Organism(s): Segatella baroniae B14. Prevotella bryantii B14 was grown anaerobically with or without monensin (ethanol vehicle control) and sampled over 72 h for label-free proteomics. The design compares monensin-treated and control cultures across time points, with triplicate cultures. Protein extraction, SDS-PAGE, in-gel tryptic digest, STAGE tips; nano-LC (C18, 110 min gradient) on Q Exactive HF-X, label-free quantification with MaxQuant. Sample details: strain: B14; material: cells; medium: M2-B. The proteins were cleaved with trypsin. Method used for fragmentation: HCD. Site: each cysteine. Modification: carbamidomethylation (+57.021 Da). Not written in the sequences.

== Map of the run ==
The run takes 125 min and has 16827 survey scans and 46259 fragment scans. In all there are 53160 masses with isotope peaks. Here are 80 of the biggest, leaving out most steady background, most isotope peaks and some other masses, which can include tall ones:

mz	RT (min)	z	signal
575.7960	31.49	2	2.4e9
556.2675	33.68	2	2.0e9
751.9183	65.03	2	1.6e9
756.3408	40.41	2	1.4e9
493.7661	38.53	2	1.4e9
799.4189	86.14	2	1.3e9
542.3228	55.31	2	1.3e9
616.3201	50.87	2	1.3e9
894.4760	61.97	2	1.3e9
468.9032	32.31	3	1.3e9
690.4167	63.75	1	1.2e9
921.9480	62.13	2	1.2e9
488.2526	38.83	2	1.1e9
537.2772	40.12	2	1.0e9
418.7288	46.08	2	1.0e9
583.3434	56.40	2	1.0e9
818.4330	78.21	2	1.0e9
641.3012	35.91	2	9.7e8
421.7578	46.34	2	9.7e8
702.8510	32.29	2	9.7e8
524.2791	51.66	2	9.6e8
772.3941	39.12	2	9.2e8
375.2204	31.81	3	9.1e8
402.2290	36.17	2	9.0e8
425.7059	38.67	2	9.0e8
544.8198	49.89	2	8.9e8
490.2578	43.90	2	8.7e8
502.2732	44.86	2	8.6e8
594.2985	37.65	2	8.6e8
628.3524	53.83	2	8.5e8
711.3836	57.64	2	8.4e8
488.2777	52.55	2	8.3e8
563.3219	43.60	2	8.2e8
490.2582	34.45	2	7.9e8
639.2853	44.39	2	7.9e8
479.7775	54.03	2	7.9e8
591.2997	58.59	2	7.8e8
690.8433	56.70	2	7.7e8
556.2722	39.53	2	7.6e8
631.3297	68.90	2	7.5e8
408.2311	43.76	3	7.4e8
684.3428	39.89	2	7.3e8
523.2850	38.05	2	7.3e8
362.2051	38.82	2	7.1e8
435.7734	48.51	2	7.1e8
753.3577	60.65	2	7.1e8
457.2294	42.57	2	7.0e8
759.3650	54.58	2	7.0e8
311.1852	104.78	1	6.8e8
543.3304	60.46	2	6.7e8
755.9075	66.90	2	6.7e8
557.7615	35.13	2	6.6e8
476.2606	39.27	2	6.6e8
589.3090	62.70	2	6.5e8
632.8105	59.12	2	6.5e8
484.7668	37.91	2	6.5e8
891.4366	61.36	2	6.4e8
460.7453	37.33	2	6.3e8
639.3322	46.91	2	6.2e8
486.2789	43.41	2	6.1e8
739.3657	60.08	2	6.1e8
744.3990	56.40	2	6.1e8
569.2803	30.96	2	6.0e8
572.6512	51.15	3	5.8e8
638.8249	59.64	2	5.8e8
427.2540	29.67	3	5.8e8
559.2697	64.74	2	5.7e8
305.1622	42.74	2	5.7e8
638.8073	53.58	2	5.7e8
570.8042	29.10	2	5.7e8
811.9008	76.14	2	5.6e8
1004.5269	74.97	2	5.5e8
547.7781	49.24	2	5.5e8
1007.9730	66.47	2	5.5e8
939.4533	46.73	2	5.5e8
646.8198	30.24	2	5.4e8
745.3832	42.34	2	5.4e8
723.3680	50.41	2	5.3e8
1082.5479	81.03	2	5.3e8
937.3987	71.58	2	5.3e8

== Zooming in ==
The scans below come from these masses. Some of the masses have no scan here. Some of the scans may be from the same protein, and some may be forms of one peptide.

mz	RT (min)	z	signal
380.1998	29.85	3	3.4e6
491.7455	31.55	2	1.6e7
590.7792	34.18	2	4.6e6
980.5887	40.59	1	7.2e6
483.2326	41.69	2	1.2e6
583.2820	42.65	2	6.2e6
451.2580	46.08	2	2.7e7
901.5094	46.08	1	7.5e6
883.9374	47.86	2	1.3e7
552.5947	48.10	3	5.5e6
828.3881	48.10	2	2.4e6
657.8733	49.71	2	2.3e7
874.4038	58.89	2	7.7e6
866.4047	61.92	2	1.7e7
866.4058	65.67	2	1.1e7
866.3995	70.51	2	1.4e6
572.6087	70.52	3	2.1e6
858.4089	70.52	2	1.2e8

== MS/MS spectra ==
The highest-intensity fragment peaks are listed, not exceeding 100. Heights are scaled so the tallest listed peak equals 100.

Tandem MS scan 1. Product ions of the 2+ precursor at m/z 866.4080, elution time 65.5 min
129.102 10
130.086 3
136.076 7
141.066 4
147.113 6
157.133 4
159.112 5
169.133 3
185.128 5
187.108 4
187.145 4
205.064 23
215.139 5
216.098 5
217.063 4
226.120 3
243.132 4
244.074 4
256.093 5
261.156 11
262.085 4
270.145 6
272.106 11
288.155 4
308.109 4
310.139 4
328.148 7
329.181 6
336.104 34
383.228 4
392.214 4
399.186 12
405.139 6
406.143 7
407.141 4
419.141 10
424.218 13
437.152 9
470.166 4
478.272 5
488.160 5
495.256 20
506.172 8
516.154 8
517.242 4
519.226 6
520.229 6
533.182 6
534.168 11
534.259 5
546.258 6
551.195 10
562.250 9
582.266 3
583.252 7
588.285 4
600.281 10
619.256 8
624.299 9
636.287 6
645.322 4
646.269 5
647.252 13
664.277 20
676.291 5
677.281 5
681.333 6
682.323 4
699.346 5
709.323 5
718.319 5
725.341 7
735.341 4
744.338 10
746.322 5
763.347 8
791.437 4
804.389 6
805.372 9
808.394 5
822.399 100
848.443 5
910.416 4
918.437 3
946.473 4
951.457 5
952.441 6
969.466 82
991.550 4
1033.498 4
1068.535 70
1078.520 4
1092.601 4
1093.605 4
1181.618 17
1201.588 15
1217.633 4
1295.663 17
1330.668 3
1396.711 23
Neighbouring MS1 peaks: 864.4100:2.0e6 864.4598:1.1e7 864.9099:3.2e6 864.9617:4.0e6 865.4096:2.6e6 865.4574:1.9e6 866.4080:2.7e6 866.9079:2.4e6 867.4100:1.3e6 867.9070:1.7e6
Candidate peptides: {"M(+15.99)GMTNIVFPTEAYNK": "98%"}
Fragment assignments: y1 147.113, y2 261.156, y3 424.218, y4 495.256, y5 624.299, y6 725.341, y7 822.399, y8 969.466, y9 1068.535, y10 1181.618, y11 1295.663, y12 1396.711, b2 205.064, b3 336.104, b4 437.152, b5 551.195, b6 664.277, b7 763.347, b8 910.416, y1-H2O 129.102, y1-NH3 130.086, y7-H2O 804.389, y7-NH3 805.372, y8-H2O 951.457, y8-NH3 952.441, b2-CH4SO 141.066, b3-CH4SO 272.106, b4-H2O 419.141, b5-H2O 533.182, b5-NH3 534.168, b6-CH4SO 600.281, b6-H2O 646.269, b6-NH3 647.252, b7-CH4SO 699.346, b7-NH3 746.322, a3 308.109, a6 636.287, internal TN 216.098, internal PTE-H2O 310.139, internal PTE 328.148, internal TNI 329.181, internal PTEA 399.186, internal PTEAY 562.250, internal PTEAYN 676.291, Imm-Y 136.076

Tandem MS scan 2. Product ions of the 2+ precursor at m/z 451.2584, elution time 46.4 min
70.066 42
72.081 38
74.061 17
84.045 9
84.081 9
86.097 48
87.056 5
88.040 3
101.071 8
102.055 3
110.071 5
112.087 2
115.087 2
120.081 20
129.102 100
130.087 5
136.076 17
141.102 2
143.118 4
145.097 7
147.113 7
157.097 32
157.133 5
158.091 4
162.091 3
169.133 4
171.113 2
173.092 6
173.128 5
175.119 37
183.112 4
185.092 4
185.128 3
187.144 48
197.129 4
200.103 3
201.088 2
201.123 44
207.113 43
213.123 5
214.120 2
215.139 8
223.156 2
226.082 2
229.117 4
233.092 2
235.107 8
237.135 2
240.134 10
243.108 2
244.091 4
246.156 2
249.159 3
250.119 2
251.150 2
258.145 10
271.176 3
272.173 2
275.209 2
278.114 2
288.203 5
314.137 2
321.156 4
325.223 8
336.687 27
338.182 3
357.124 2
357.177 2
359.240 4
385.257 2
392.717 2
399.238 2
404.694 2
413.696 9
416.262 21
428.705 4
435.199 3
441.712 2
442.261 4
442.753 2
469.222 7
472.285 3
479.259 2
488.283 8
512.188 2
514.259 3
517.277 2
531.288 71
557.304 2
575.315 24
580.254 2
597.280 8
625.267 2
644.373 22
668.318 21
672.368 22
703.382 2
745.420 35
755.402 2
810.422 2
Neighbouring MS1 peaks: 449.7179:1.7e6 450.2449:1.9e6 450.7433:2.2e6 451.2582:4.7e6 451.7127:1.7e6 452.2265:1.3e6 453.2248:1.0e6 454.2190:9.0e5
Candidate peptides: {"GVTIDQIR": "99%"}
Fragment assignments: y1 175.119, y2 288.203, y3 416.262, y4 531.288, y5 644.373, y6 745.420, b2 157.097, b3 258.145, y1-NH3 158.091, y2-NH3 271.176, y3-NH3 399.238, y4-NH3 514.259, b3-H2O 240.134, a2 129.102, internal VT-CO 173.128, internal VT-H2O 183.112, internal TI-CO 187.144, internal TI-H2O 197.129, internal VT 201.123, internal TI 215.139, internal DQ 244.091, internal IDQ 357.177, Imm-V 72.081, Imm-T 74.061, Imm-Q-NH3 84.045, Imm-L/I 86.097, Imm-D 88.040, Imm-Q 101.071, Imm-R-NH3 112.087
Likely interfering peptide: DLPSEIAR, 2+, precursor 450.74. Ions: b2 229.117, y2 246.156, y3 359.240, y4 488.283, y5 575.315, y6 672.368

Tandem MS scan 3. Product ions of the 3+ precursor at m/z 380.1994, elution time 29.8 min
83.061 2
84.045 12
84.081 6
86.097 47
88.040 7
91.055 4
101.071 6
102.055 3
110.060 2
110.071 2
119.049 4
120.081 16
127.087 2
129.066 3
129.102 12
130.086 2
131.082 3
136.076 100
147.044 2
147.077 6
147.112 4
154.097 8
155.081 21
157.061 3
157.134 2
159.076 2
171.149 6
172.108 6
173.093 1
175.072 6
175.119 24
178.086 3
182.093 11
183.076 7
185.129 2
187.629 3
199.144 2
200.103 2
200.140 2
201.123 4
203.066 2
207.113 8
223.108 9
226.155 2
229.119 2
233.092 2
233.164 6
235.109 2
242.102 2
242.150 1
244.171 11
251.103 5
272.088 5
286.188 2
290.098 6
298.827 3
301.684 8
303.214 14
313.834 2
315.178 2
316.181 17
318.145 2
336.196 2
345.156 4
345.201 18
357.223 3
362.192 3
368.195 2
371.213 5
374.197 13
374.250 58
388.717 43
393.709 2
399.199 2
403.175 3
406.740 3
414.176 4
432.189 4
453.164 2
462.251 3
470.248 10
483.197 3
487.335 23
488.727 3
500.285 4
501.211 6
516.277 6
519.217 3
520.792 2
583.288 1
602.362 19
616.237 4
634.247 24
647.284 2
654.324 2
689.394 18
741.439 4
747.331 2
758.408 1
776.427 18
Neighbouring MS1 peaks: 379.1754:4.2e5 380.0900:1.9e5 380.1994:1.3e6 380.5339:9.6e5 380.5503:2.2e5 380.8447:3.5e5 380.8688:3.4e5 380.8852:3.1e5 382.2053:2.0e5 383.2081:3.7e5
Candidate peptides: {"QAYSSDIAKR": "99%"}
Fragment assignments: y1 175.119, y2 303.214, y3 374.250, y3++ 187.629, y4 487.335, y4++ 244.171, y5 602.362, y5++ 301.684, y6 689.394, y6++ 345.201, y7 776.427, y7++ 388.717, y8++ 470.248, y8+++ 313.834, b2 200.103, y2-NH3 286.188, y3-NH3 357.223, y6-H2O++ 336.196, y7-H2O 758.408, b2-H2O 182.093, b2-NH3 183.076, b3-H2O 345.156, b4-H2O 432.189, b5-H2O 519.217, b6-H2O 634.247, b7-H2O 747.331, a1 101.071, a2 172.108, precursor-H2O+++ 374.197, internal SS-CO 147.077, internal SS-H2O 157.061, internal IA-CO 157.134, internal SS 175.072, internal IA 185.129, internal AK 200.140, internal DI-CO 201.123, internal SD 203.066, internal AY-CO 207.113, internal YS-CO 223.108, internal DI 229.119, internal YS-H2O 233.092, internal AY 235.109, internal YS 251.103, internal SSD-H2O 272.088, internal SSD 290.098, internal YSSD 453.164, Imm-Q-NH3 84.045, Imm-K-NH3 84.081, Imm-L/I 86.097, Imm-D 88.040, Imm-Y 136.076

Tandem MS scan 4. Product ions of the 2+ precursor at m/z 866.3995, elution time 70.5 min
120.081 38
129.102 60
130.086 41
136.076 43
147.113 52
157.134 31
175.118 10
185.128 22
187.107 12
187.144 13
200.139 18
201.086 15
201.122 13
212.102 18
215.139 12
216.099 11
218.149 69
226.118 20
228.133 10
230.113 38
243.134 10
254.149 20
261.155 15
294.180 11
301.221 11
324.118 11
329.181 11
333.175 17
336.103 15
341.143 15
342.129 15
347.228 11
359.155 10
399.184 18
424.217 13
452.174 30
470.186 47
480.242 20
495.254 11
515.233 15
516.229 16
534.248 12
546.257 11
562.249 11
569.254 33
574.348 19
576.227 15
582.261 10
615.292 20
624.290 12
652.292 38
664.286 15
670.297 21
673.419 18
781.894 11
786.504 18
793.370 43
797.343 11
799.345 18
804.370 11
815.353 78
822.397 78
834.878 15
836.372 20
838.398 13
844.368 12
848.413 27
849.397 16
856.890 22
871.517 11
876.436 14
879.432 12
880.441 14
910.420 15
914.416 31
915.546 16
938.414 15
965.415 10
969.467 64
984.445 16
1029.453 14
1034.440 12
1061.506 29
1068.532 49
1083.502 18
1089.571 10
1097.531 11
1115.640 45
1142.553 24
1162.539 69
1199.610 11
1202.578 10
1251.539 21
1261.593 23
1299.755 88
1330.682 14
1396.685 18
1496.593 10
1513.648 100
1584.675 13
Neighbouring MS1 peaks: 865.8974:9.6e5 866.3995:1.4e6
The same precursor as scan 1, but 5 min later. A modification may sit on another residue here, which would move the fragments between the two sites. Recurring here: scan 1's y2, y3, y4, y5, y7, y8, y9 and y12.
Candidate peptides: {"MGM(+15.99)TNIVFPTEAYNK": "70%", "M(+15.99)GMTNIVFPTEAYNK": "15%"}
Fragment assignments under the best match: y1 147.113, y2 261.155, y3 424.217, y4 495.254, y5 624.290, y7 822.397, y8 969.467, y9 1068.532, y12 1396.685, b3 336.103, b6 664.286, b8 910.420, y1-H2O 129.102, y1-NH3 130.086, internal TNI 329.181, internal PTEA 399.184, internal PTEAY 562.249, Imm-F 120.081, Imm-Y 136.076

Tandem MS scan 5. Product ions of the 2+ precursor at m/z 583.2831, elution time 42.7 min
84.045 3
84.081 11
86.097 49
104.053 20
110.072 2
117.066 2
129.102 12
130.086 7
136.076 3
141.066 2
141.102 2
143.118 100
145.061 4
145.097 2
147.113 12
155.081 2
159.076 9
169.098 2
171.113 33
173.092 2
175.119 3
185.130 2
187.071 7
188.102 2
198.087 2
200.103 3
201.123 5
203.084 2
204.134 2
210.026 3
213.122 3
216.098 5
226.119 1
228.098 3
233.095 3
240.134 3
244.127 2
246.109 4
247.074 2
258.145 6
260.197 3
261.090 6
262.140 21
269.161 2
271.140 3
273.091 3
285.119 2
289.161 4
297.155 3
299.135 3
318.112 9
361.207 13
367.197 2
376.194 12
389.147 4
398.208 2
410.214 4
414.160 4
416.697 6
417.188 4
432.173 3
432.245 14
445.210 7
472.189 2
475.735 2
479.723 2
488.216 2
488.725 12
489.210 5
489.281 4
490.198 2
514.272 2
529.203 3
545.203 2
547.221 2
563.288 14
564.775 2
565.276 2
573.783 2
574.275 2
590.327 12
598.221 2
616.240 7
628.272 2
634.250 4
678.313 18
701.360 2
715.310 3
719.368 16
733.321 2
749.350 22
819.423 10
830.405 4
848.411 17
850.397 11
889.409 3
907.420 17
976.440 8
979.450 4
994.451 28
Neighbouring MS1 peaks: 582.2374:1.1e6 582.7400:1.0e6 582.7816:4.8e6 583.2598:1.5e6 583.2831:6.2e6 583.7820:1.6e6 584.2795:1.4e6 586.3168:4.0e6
Candidate peptides: {"GLSGTADMAVDK selected as M+1": "99%"}
Fragment assignments: y1 147.113, y2 262.140, y3 361.207, y4 432.245, y5 563.288, y6 678.313, y7 749.350, y8 850.397, y9 907.420, y10 994.451, b2 171.113, b3 258.145, b8 733.321, y1-H2O 129.102, y1-NH3 130.086, y2-H2O 244.127, y8-H2O++ 416.697, y8-NH3++ 417.188, y9-H2O 889.409, y9-H2O++ 445.210, y10-H2O 976.440, y10-H2O++ 488.725, b3-H2O 240.134, b4-H2O 297.155, b8-H2O 715.310, a2 143.118, internal SG-CO 117.066, internal GT-H2O 141.066, internal SG 145.061, internal TA-CO 145.097, internal TA-H2O 155.081, internal GT 159.076, internal TA 173.092, internal AD 187.071, internal LS 201.123, internal MA 203.084, internal SGT-H2O 228.098, internal SGT 246.109, internal DM 247.074, internal ADM 318.112, internal ADMA 389.147, Imm-K-NH3 84.081, Imm-L/I 86.097, Imm-M 104.053

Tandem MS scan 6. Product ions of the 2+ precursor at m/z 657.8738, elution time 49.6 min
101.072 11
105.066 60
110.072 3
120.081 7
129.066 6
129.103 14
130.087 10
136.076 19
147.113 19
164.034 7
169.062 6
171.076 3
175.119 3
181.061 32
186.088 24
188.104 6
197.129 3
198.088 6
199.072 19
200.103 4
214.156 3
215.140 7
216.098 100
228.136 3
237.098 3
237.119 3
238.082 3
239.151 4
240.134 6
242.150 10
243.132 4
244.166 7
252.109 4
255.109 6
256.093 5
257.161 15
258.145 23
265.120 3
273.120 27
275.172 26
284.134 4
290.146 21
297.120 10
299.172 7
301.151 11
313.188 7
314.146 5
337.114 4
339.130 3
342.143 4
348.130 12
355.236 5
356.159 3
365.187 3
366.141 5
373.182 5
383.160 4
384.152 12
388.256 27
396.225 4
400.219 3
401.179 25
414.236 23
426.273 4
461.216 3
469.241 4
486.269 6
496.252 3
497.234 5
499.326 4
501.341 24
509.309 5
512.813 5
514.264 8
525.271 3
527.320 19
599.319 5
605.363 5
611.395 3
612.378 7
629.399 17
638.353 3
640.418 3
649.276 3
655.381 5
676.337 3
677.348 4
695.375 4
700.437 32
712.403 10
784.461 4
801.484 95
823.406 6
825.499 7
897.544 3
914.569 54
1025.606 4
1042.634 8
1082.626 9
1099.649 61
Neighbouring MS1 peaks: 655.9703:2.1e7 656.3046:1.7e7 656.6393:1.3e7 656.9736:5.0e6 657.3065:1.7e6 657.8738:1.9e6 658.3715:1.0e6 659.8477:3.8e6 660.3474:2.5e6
Candidate peptides: {"SQGQITAQLIQK": "99%"}
Fragment assignments: y1 147.113, y2 275.172, y3 388.256, y4 501.341, y5 629.399, y6 700.437, y7 801.484, y8 914.569, y9 1042.634, y10 1099.649, b2 216.098, b3 273.120, b4 401.179, b5 514.264, y1-H2O 129.103, y1-NH3 130.087, y2-H2O 257.161, y2-NH3 258.145, y5-NH3 612.378, y7-NH3 784.461, y8-NH3 897.544, y9-NH3 1025.606, y9-H2O++ 512.813, y10-NH3 1082.626, b2-H2O 198.088, b2-NH3 199.072, b3-H2O 255.109, b3-NH3 256.093, b4-NH3 384.152, b5-H2O 496.252, b5-NH3 497.234, a2 188.104, a4 373.182, a5 486.269, internal QG 186.088, internal IT-H2O 197.129, internal AQ 200.103, internal QI-CO 214.156, internal IT 215.140, internal QI 242.150, internal GQI 299.172, internal TAQ 301.151, internal AQL 313.188, internal QGQ 314.146, internal QLI 355.236, internal GQIT 400.219, internal QITA 414.236, internal AQLI 426.273, Imm-Q 101.072

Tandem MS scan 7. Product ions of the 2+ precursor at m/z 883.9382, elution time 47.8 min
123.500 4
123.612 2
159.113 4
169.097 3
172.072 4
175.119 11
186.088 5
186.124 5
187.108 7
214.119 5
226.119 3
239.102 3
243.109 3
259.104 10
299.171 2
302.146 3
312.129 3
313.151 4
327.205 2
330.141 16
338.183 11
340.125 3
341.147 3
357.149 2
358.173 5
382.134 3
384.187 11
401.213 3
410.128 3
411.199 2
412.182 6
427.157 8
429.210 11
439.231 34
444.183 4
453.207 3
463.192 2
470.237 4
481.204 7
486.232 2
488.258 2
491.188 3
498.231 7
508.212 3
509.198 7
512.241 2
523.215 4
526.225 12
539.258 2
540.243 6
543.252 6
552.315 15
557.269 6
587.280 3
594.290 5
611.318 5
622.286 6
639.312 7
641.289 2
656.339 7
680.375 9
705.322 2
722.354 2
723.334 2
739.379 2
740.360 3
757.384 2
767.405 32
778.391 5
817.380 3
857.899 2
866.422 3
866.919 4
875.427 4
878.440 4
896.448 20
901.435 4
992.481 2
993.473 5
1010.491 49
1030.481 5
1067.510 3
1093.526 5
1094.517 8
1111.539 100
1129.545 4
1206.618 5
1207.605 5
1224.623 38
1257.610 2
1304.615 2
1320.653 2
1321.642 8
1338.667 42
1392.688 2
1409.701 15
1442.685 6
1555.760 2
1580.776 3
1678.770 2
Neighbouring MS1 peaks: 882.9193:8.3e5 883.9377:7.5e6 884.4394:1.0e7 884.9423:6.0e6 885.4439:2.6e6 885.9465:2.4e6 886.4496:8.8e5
Candidate peptides: {"VSGNANLTNESQITYR": "99%"}
Fragment assignments: y1 175.119, y2 338.183, y3 439.231, y4 552.315, y5 680.375, y6 767.405, y7 896.448, y8 1010.491, y9 1111.539, y10 1224.623, y11 1338.667, y12 1409.701, y14 1580.776, b2 187.108, b4 358.173, b5 429.210, b6 543.252, b7 656.339, b8 757.384, y7-H2O 878.440, y8-H2O 992.481, y8-NH3 993.473, y9-H2O 1093.526, y9-NH3 1094.517, y10-H2O 1206.618, y10-NH3 1207.605, y11-H2O 1320.653, y11-NH3 1321.642, y12-NH3 1392.688, b2-H2O 169.097, b3-H2O 226.119, b4-NH3 341.147, b5-H2O 411.199, b5-NH3 412.182, b6-NH3 526.225, b7-NH3 639.312, b8-H2O 739.379, b8-NH3 740.360, a2 159.113, a5 401.213, precursor-NH3++ 875.427, internal GN 172.072, internal NA 186.088, internal GNA 243.109, internal SGN 259.104, internal ANL 299.171, internal SGNA 330.141, internal GNAN 357.149

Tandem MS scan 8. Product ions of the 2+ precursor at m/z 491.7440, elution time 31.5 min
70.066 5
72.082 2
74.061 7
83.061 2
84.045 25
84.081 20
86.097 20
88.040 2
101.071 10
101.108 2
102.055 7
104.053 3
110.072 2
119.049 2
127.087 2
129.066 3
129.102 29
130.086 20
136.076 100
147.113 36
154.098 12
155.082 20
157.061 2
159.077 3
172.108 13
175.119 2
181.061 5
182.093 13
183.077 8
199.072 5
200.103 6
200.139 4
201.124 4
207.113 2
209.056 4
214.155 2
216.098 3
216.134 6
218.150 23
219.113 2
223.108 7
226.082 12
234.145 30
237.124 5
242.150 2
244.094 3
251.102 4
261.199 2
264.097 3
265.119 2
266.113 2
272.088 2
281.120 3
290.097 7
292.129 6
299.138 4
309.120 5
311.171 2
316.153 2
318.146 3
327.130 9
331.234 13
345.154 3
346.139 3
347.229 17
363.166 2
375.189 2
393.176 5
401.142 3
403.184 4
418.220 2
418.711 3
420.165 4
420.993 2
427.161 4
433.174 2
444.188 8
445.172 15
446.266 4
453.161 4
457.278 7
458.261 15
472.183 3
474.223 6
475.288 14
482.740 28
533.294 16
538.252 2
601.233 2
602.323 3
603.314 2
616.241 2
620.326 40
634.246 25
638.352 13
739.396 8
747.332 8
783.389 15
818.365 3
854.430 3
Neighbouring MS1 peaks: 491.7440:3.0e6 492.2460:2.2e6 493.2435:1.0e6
Relative to scan 3, this peptide measures about 156.10 Da lighter. Shared peaks include scan 3's b2. Moved by the same mass: scan 3's y2 to 147.113 (y1 here), y3 to 218.150 (y2 here), y4 to 331.234 (y3 here), y5 to 446.266 (y4 here), y6 to 533.294 (y5 here).
Candidate peptides: {"QAYSSDIAK": "99%"}
Fragment assignments: y1 147.113, y2 218.150, y3 331.234, y4 446.266, y5 533.294, y6 620.326, y7 783.389, y8 854.430, b2 200.103, b3 363.166, y1-H2O 129.102, y1-NH3 130.086, y2-H2O 200.139, y2-NH3 201.124, y8-H2O++ 418.711, b2-H2O 182.093, b2-NH3 183.077, b3-H2O 345.154, b3-NH3 346.139, b4-NH3 433.174, b6-H2O 634.246, b7-H2O 747.332, b8-H2O 818.365, a1 101.071, a2 172.108, precursor-H2O++ 482.740, internal YS-CO 223.108, internal YS 251.102, internal SSD-H2O 272.088, internal SSD 290.097, internal SDI 316.153, internal SSDI 403.184, internal YSSD 453.161, Imm-Q-NH3 84.045, Imm-K-NH3 84.081, Imm-L/I 86.097, Imm-D 88.040, Imm-K 101.108, Imm-Y 136.076

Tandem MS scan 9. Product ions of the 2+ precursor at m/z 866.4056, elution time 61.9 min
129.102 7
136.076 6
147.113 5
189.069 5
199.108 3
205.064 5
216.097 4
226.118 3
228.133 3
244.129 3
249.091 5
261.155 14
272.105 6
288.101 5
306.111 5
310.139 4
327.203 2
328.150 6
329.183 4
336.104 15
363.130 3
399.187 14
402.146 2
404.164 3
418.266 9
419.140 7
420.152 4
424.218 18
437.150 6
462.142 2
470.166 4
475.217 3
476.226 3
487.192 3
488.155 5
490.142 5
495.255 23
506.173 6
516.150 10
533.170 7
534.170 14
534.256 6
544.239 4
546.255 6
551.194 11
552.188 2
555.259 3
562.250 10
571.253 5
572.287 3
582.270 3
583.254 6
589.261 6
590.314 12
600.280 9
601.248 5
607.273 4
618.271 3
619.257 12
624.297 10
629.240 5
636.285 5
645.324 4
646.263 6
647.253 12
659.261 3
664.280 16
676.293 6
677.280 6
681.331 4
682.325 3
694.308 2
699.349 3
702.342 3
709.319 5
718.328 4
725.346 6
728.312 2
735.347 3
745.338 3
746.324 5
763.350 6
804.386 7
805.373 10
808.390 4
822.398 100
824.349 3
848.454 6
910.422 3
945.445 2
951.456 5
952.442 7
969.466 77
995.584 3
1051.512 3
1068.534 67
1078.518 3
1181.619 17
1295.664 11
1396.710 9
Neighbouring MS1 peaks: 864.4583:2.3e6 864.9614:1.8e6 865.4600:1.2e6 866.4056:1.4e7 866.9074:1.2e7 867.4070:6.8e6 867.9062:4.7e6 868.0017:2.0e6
Same precursor as scan 1, but 4 min earlier. The peaks in common include that scan's y5, y6, y7, y8, y9, y10, y11 and y12.
Candidate peptides: {"M(+15.99)GMTNIVFPTEAYNK": "55%", "MGM(+15.99)TNIVFPTEAYNK": "40%"}
Fragment assignments under the best match: y1 147.113, y2 261.155, y3 424.218, y4 495.255, y5 624.297, y6 725.346, y7 822.398, y8 969.466, y9 1068.534, y10 1181.619, y11 1295.664, y12 1396.710, b2 205.064, b3 336.104, b4 437.150, b5 551.194, b6 664.280, b7 763.350, b8 910.422, y1-H2O 129.102, y2-NH3 244.129, y5-NH3 607.273, y7-H2O 804.386, y7-NH3 805.373, y8-H2O 951.456, y8-NH3 952.442, y9-NH3 1051.512, b3-CH4SO 272.105, b4-H2O 419.140, b5-NH3 534.170, b6-CH4SO 600.280, b6-H2O 646.263, b6-NH3 647.253, b7-CH4SO 699.349, b7-H2O 745.338, b7-NH3 746.324, a6 636.285, a7 735.347, internal GM 189.069, internal PT 199.108, internal TN 216.097, internal NI 228.133, internal PTE-H2O 310.139, internal NIV 327.203, internal PTE 328.150, internal TNI 329.183, internal PTEA 399.187, internal FPTE 475.217, internal PTEAY 562.250, internal PTEAYN 676.293, Imm-Y 136.076

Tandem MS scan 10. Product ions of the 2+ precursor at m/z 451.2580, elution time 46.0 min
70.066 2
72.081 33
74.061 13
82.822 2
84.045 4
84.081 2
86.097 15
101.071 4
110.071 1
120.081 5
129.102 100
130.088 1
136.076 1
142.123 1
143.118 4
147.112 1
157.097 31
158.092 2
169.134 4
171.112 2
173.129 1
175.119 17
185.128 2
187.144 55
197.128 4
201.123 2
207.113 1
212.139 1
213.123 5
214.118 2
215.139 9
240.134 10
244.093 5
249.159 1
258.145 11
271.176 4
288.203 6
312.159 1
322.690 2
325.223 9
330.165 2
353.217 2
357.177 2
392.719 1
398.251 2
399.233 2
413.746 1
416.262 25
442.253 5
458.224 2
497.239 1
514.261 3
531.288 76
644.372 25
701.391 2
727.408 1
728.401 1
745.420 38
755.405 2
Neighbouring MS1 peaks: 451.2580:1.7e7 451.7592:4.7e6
The same precursor as scan 2 and at about the same time. Recurring here: that scan's b2, b3, y1, y2, y3, y4, y5 and y6.
Candidate peptides: {"GVTIDQIR": "99%"}
Fragment assignments: y1 175.119, y2 288.203, y3 416.262, y4 531.288, y5 644.372, y5++ 322.690, y6 745.420, b2 157.097, b3 258.145, y1-NH3 158.092, y2-NH3 271.176, y3-H2O 398.251, y3-NH3 399.233, y4-NH3 514.261, y6-NH3 728.401, y7-H2O++ 413.746, b3-H2O 240.134, b4-H2O 353.217, a2 129.102, precursor-H2O++ 442.253, internal VT-CO 173.129, internal TI-CO 187.144, internal TI-H2O 197.128, internal VT 201.123, internal TI 215.139, internal DQ 244.093, internal TID 330.165, internal IDQ 357.177, internal TIDQ 458.224, Imm-V 72.081, Imm-T 74.061, Imm-Q-NH3 84.045, Imm-L/I 86.097, Imm-Q 101.071

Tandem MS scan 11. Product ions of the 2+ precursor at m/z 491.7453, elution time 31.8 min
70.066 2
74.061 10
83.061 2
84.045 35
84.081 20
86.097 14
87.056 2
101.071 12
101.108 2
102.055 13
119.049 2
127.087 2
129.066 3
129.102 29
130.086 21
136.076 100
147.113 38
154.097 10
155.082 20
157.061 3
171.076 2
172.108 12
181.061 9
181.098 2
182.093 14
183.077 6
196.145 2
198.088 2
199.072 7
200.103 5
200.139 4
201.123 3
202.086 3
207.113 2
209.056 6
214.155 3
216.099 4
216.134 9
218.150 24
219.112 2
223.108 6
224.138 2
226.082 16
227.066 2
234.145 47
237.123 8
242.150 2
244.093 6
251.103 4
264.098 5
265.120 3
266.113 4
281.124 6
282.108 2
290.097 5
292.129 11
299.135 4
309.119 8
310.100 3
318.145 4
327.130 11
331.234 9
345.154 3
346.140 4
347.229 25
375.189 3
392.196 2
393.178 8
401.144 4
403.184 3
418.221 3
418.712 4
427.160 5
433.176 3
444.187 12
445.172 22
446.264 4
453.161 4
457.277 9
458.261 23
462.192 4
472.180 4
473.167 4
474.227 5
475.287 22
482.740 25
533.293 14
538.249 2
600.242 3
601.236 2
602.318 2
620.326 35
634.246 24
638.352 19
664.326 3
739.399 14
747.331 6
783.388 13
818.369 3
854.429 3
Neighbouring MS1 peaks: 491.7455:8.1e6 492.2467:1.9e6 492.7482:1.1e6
The same precursor as scan 8 and at about the same time. Shared peaks include scan 8's y1, y2, y3, y4, y5, y6, y7 and y8.
Candidate peptides: {"QAYSSDIAK": "99%"}
Fragment assignments: y1 147.113, y2 218.150, y3 331.234, y4 446.264, y5 533.293, y6 620.326, y7 783.388, y7++ 392.196, y8 854.429, b2 200.103, y1-H2O 129.102, y1-NH3 130.086, y2-H2O 200.139, y2-NH3 201.123, y6-H2O 602.318, y8-H2O++ 418.712, b2-H2O 182.093, b2-NH3 183.077, b3-H2O 345.154, b3-NH3 346.140, b4-NH3 433.176, b6-H2O 634.246, b7-H2O 747.331, b8-H2O 818.369, a1 101.071, a2 172.108, precursor-H2O++ 482.740, internal YS-CO 223.108, internal YS 251.103, internal SSD 290.097, internal SSDI 403.184, internal YSSD 453.161, Imm-Q-NH3 84.045, Imm-K-NH3 84.081, Imm-L/I 86.097, Imm-K 101.108, Imm-Y 136.076

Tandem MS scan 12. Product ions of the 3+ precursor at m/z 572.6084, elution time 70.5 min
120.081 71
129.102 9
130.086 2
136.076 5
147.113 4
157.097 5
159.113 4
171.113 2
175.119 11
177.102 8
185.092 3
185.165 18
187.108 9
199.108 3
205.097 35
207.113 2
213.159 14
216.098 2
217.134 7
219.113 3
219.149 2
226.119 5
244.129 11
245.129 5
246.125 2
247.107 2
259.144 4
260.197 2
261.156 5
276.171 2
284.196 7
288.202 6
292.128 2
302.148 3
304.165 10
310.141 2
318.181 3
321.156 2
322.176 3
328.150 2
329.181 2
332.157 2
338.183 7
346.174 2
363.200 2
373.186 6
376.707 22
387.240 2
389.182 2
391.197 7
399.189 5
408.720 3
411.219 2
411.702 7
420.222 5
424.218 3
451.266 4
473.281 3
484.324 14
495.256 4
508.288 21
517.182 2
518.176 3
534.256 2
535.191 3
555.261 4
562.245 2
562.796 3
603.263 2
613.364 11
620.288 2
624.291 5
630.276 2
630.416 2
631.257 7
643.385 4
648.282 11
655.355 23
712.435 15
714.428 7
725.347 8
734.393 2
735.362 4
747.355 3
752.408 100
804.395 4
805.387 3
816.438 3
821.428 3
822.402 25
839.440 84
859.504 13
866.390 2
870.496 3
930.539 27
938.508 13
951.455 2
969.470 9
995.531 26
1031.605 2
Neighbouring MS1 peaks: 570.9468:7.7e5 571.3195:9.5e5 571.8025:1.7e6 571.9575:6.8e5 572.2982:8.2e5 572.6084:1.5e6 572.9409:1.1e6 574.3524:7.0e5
Compared with scan 1, the neutral mass is about 16.00 Da lighter. Recurring here: scan 1's y1, y2, y3, y4, y5, y6, y7 and y8. Moved by the same mass: that scan's b5 to 535.191, b6 to 648.282, b7 to 747.355.
Candidate peptides: {"MGMTNIVFPTEAYNK": "99%"}
Fragment assignments: y1 147.113, y2 261.156, y3 424.218, y4 495.256, y5 624.291, y6 725.347, y7 822.402, y7++ 411.702, y8 969.470, b5 535.191, b6 648.282, b7 747.355, y1-H2O 129.102, y1-NH3 130.086, y2-NH3 244.129, y7-H2O 804.395, y8-H2O 951.455, b5-H2O 517.182, b5-NH3 518.176, b6-H2O 630.276, b6-NH3 631.257, a6 620.288, internal PTE-H2O 310.141, internal PTE 328.150, internal TNI 329.181, internal FPT 346.174, internal PTEA 399.189, Imm-F 120.081, Imm-Y 136.076
Likely interfering peptide: FGVSPFGIYR, 2+, precursor 571.80. Ions: y1 175.119, b2 205.097, b3 304.165, y2 338.183, b4 391.197, y3 451.266, y4 508.288, y5 655.355, y6 752.408, y7 839.440, y8 938.508, y9 995.531

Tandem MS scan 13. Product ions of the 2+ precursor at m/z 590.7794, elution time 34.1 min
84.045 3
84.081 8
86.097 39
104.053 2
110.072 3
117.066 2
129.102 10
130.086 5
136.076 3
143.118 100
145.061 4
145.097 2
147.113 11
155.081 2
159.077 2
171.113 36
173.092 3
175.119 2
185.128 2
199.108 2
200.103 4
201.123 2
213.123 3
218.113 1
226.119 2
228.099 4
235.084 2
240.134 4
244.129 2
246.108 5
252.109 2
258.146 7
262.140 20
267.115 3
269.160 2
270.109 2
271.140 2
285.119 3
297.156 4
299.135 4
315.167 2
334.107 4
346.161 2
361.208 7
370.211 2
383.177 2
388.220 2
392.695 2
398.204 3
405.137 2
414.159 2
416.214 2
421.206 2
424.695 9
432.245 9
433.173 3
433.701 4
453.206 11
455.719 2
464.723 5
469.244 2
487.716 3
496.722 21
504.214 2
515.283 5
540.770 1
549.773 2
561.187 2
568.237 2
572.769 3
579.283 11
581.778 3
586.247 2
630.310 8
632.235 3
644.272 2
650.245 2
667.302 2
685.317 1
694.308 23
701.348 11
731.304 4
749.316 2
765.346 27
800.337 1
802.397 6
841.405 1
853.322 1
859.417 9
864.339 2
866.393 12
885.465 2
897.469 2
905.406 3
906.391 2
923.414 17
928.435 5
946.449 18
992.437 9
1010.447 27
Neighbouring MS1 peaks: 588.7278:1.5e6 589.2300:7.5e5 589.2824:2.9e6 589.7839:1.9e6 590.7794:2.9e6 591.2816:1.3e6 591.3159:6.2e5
Candidate peptides: {"GLSGTADM(+15.99)AVDK": "99%"}
Fragment assignments: y1 147.113, y2 262.140, y3 361.208, y4 432.245, y5 579.283, y6 694.308, y7 765.346, y7++ 383.177, y8 866.393, y8++ 433.701, y9 923.414, y10 1010.447, b2 171.113, b3 258.146, b4 315.167, b5 416.214, b8 749.316, y1-H2O 129.102, y1-NH3 130.086, y2-H2O 244.129, y5-CH4SO 515.283, y6-CH4SO 630.310, y7-CH4SO 701.348, y8-CH4SO 802.397, y8-H2O++ 424.695, y9-CH4SO 859.417, y9-H2O 905.406, y9-NH3 906.391, y9-H2O++ 453.206, y10-CH4SO 946.449, y10-H2O 992.437, y10-H2O++ 496.722, b3-H2O 240.134, b4-H2O 297.156, b5-H2O 398.204, b6-H2O 469.244, b8-CH4SO 685.317, b8-H2O 731.304, a2 143.118, a5 388.220, precursor-H2O++ 581.778, internal SG-CO 117.066, internal SG 145.061, internal TA-CO 145.097, internal TA-H2O 155.081, internal GT 159.077, internal TA 173.092, internal LS 201.123, internal SGT-H2O 228.099, internal SGT 246.108, internal ADM(+15.99) 334.107, internal DM(+15.99)AV 433.173, Imm-K-NH3 84.081, Imm-L/I 86.097, Imm-M 104.053

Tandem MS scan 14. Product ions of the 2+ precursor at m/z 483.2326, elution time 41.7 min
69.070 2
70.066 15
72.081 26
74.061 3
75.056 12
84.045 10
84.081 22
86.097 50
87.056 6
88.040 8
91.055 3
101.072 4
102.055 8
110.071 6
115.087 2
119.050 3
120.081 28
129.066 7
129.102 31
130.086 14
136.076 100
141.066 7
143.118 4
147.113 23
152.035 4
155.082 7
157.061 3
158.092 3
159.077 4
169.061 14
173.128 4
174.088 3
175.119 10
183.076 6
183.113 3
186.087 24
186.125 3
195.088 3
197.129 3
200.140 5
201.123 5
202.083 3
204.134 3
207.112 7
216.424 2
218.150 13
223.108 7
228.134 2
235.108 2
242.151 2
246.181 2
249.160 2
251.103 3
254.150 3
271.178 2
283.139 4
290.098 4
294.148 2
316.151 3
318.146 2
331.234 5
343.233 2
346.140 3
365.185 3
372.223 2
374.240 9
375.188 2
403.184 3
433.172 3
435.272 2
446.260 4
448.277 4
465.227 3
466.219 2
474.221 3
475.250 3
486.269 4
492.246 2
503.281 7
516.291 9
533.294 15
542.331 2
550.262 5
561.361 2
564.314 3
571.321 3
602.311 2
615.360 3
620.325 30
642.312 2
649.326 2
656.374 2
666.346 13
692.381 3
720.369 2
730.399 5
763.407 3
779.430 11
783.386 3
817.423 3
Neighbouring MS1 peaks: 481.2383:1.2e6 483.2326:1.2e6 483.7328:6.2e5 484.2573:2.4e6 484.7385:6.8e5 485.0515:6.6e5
Relative to scan 8, the neutral mass is about 17.02 Da lighter. The peaks in common include that scan's y1, y2, y3, y4, y5, y6 and y7. Shifted by that mass: scan 8's b2 to 183.076, b3 to 346.140.
Candidate peptides: {"(-17.03)-QAYSSDIAK": "99%"}
Fragment assignments: y1 147.113, y2 218.150, y3 331.234, y4 446.260, y5 533.294, y6 620.325, y7 783.386, b2 183.076, b3 346.140, b4 433.172, y1-H2O 129.102, y1-NH3 130.086, y2-H2O 200.140, y2-NH3 201.123, y6-H2O 602.311, a1 84.045, a2 155.082, a3 318.146, internal SSD 290.098, internal SDI 316.151, internal SSDI 403.184, Imm-K-NH3 84.081, Imm-L/I 86.097, Imm-D 88.040, Imm-Q 101.072, Imm-Y 136.076
Likely interfering peptide: GQLYEGGIK, 2+, precursor 482.76. Ions: b2 186.087, y4 374.240, y5 503.281, y6 666.346, y7 779.430

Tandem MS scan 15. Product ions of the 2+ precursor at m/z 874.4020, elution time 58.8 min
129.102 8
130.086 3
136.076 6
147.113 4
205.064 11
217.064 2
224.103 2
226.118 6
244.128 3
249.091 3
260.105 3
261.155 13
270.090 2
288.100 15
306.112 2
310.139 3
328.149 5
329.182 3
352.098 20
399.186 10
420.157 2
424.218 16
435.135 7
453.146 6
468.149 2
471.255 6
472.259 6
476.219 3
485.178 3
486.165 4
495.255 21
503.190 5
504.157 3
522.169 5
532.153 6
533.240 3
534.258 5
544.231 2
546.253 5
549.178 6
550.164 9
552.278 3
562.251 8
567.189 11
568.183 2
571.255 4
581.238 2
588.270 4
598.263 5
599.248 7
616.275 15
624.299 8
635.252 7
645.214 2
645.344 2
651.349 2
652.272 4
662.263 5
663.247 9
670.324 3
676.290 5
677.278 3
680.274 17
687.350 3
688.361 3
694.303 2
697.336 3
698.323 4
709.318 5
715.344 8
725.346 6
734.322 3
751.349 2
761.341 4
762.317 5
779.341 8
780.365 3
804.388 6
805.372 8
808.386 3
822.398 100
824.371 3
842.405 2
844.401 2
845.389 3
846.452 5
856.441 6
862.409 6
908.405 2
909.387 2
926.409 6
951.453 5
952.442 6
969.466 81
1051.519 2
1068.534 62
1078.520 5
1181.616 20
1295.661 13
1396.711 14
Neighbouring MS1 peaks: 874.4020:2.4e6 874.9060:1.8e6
Against scan 1, this peptide measures about 15.99 Da heavier. Shared peaks include scan 1's y5, y6, y7, y8, y9, y10, y11 and y12. Shifted by that mass: scan 1's b3 to 352.098, b4 to 453.146, b5 to 567.189, b6 to 680.274, b7 to 779.341.
Candidate peptides: {"M(+15.99)GM(+15.99)TNIVFPTEAYNK": "99%"}
Fragment assignments: y1 147.113, y2 261.155, y3 424.218, y4 495.255, y5 624.299, y6 725.346, y7 822.398, y8 969.466, y9 1068.534, y10 1181.616, y11 1295.661, y12 1396.711, b2 205.064, b3 352.098, b4 453.146, b5 567.189, b6 680.274, b7 779.341, b8 926.409, y1-H2O 129.102, y1-NH3 130.086, y2-NH3 244.128, y7-H2O 804.388, y7-NH3 805.372, y8-H2O 951.453, y8-NH3 952.442, b3-CH4SO 288.100, b4-H2O 435.135, b5-CH4SO 503.190, b5-H2O 549.178, b5-NH3 550.164, b6-CH4SO 616.275, b6-H2O 662.263, b6-NH3 663.247, b7-CH4SO 715.344, b7-NH3 762.317, b8-CH4SO 862.409, b8-H2O 908.405, b8-NH3 909.387, a7 751.349, precursor-CH4SO++ 842.405, internal M(+15.99)T 249.091, internal GM(+15.99)T 306.112, internal PTE-H2O 310.139, internal PTE 328.149, internal TNI 329.182, internal PTEA 399.186, internal GM(+15.99)TN 420.157, internal M(+15.99)TNI 476.219, internal PTEAY 562.251, internal PTEAYN 676.290, Imm-Y 136.076

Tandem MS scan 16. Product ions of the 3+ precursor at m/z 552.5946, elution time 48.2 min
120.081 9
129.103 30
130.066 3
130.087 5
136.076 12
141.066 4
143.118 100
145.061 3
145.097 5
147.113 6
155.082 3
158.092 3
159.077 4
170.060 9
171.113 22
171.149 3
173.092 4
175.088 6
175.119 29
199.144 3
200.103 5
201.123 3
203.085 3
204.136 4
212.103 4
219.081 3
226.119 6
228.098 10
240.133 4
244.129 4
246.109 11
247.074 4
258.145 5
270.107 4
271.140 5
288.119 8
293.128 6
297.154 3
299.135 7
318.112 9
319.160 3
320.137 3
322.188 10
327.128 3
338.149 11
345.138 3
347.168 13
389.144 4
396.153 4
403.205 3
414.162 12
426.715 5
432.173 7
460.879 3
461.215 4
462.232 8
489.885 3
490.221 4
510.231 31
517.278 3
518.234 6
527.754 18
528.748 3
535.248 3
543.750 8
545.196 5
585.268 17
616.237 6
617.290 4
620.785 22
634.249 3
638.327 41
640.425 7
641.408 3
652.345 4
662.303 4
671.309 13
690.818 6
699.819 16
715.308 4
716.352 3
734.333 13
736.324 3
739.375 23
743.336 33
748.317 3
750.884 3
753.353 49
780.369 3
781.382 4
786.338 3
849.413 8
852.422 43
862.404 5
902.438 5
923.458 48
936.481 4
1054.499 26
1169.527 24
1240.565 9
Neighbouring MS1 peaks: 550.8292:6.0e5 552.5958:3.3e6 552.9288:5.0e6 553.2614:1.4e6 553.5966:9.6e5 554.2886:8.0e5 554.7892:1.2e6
Relative to scan 13, this peptide measures about 475.22 Da heavier. The peaks in common include scan 13's b2 and b3. Shifted by that mass, divided by the ion's charge: that scan's y5 to 1054.499 (y9 here), y6 to 1169.527 (y10 here), y7 to 1240.565 (y11 here), y7++ to 620.785 (y11++ here), y8++ to 671.309 (y12++ here).
Candidate peptides: {"GLSGTADMAVDKYGDR": "99%"}
Fragment assignments: y1 175.119, y3 347.168, y4 510.231, y5 638.327, y6 753.353, y7 852.422, y7++ 426.715, y8 923.458, y8++ 462.232, y9 1054.499, y9++ 527.754, y10 1169.527, y10++ 585.268, y11 1240.565, y11++ 620.785, y12++ 671.309, y13++ 699.819, y14++ 743.336, b2 171.113, b3 258.145, y1-NH3 158.092, y6-NH3 736.324, y12-H2O++ 662.303, y13-H2O++ 690.818, y14-H2O++ 734.333, b3-H2O 240.133, b4-H2O 297.154, b8-H2O 715.308, a2 143.118, internal GT-H2O 141.066, internal SG 145.061, internal TA-CO 145.097, internal TA-H2O 155.082, internal GT 159.077, internal TA 173.092, internal MA-CO 175.088, internal LS 201.123, internal MA 203.085, internal DM-CO 219.081, internal SGT-H2O 228.098, internal DK 244.129, internal SGT 246.109, internal DM 247.074, internal TAD-H2O 270.107, internal TAD 288.119, internal ADM 318.112, internal GTAD 345.138, Imm-Y 136.076

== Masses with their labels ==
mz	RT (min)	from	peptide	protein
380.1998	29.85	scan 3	QAYSSDIAKR	Putative polysaccharide biosynthesis protein (D8DUL9)
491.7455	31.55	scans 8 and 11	QAYSSDIAK	Putative polysaccharide biosynthesis protein (D8DUL9)
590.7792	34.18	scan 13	GLSGTADM(+15.99)AVDK	Putative polysaccharide biosynthesis protein (D8DUL9)
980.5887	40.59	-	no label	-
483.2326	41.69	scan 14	(-17.03)-QAYSSDIAK	Putative polysaccharide biosynthesis protein (D8DUL9)
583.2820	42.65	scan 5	GLSGTADMAVDK selected as M+1	Putative polysaccharide biosynthesis protein (D8DUL9)
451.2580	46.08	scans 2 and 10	GVTIDQIR	Putative polysaccharide biosynthesis protein (D8DUL9)
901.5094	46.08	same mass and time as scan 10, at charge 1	GVTIDQIR	Putative polysaccharide biosynthesis protein (D8DUL9)
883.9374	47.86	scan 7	VSGNANLTNESQITYR	Putative polysaccharide biosynthesis protein (D8DUL9)
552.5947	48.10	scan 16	GLSGTADMAVDKYGDR	Putative polysaccharide biosynthesis protein (D8DUL9)
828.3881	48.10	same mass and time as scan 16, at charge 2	GLSGTADMAVDKYGDR	Putative polysaccharide biosynthesis protein (D8DUL9)
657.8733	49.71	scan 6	SQGQITAQLIQK	Putative polysaccharide biosynthesis protein (D8DUL9)
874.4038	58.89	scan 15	M(+15.99)GM(+15.99)TNIVFPTEAYNK	sacC
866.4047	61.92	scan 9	M(+15.99)GMTNIVFPTEAYNK (site uncertain)	sacC
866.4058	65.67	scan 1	M(+15.99)GMTNIVFPTEAYNK	sacC
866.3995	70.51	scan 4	MGM(+15.99)TNIVFPTEAYNK (site uncertain)	sacC
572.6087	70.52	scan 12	MGMTNIVFPTEAYNK	sacC
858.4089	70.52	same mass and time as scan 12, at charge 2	MGMTNIVFPTEAYNK	sacC

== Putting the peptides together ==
- Scans 2, 3, 5, 6, 7, 8, 10, 11, 13, 14 and 16: 7 peptides of Putative polysaccharide biosynthesis protein (PBR_2418, D8DUL9, Segatella baroniae). These scans cover residues 40-59, 63-88 and 106-121 of its 817 residues.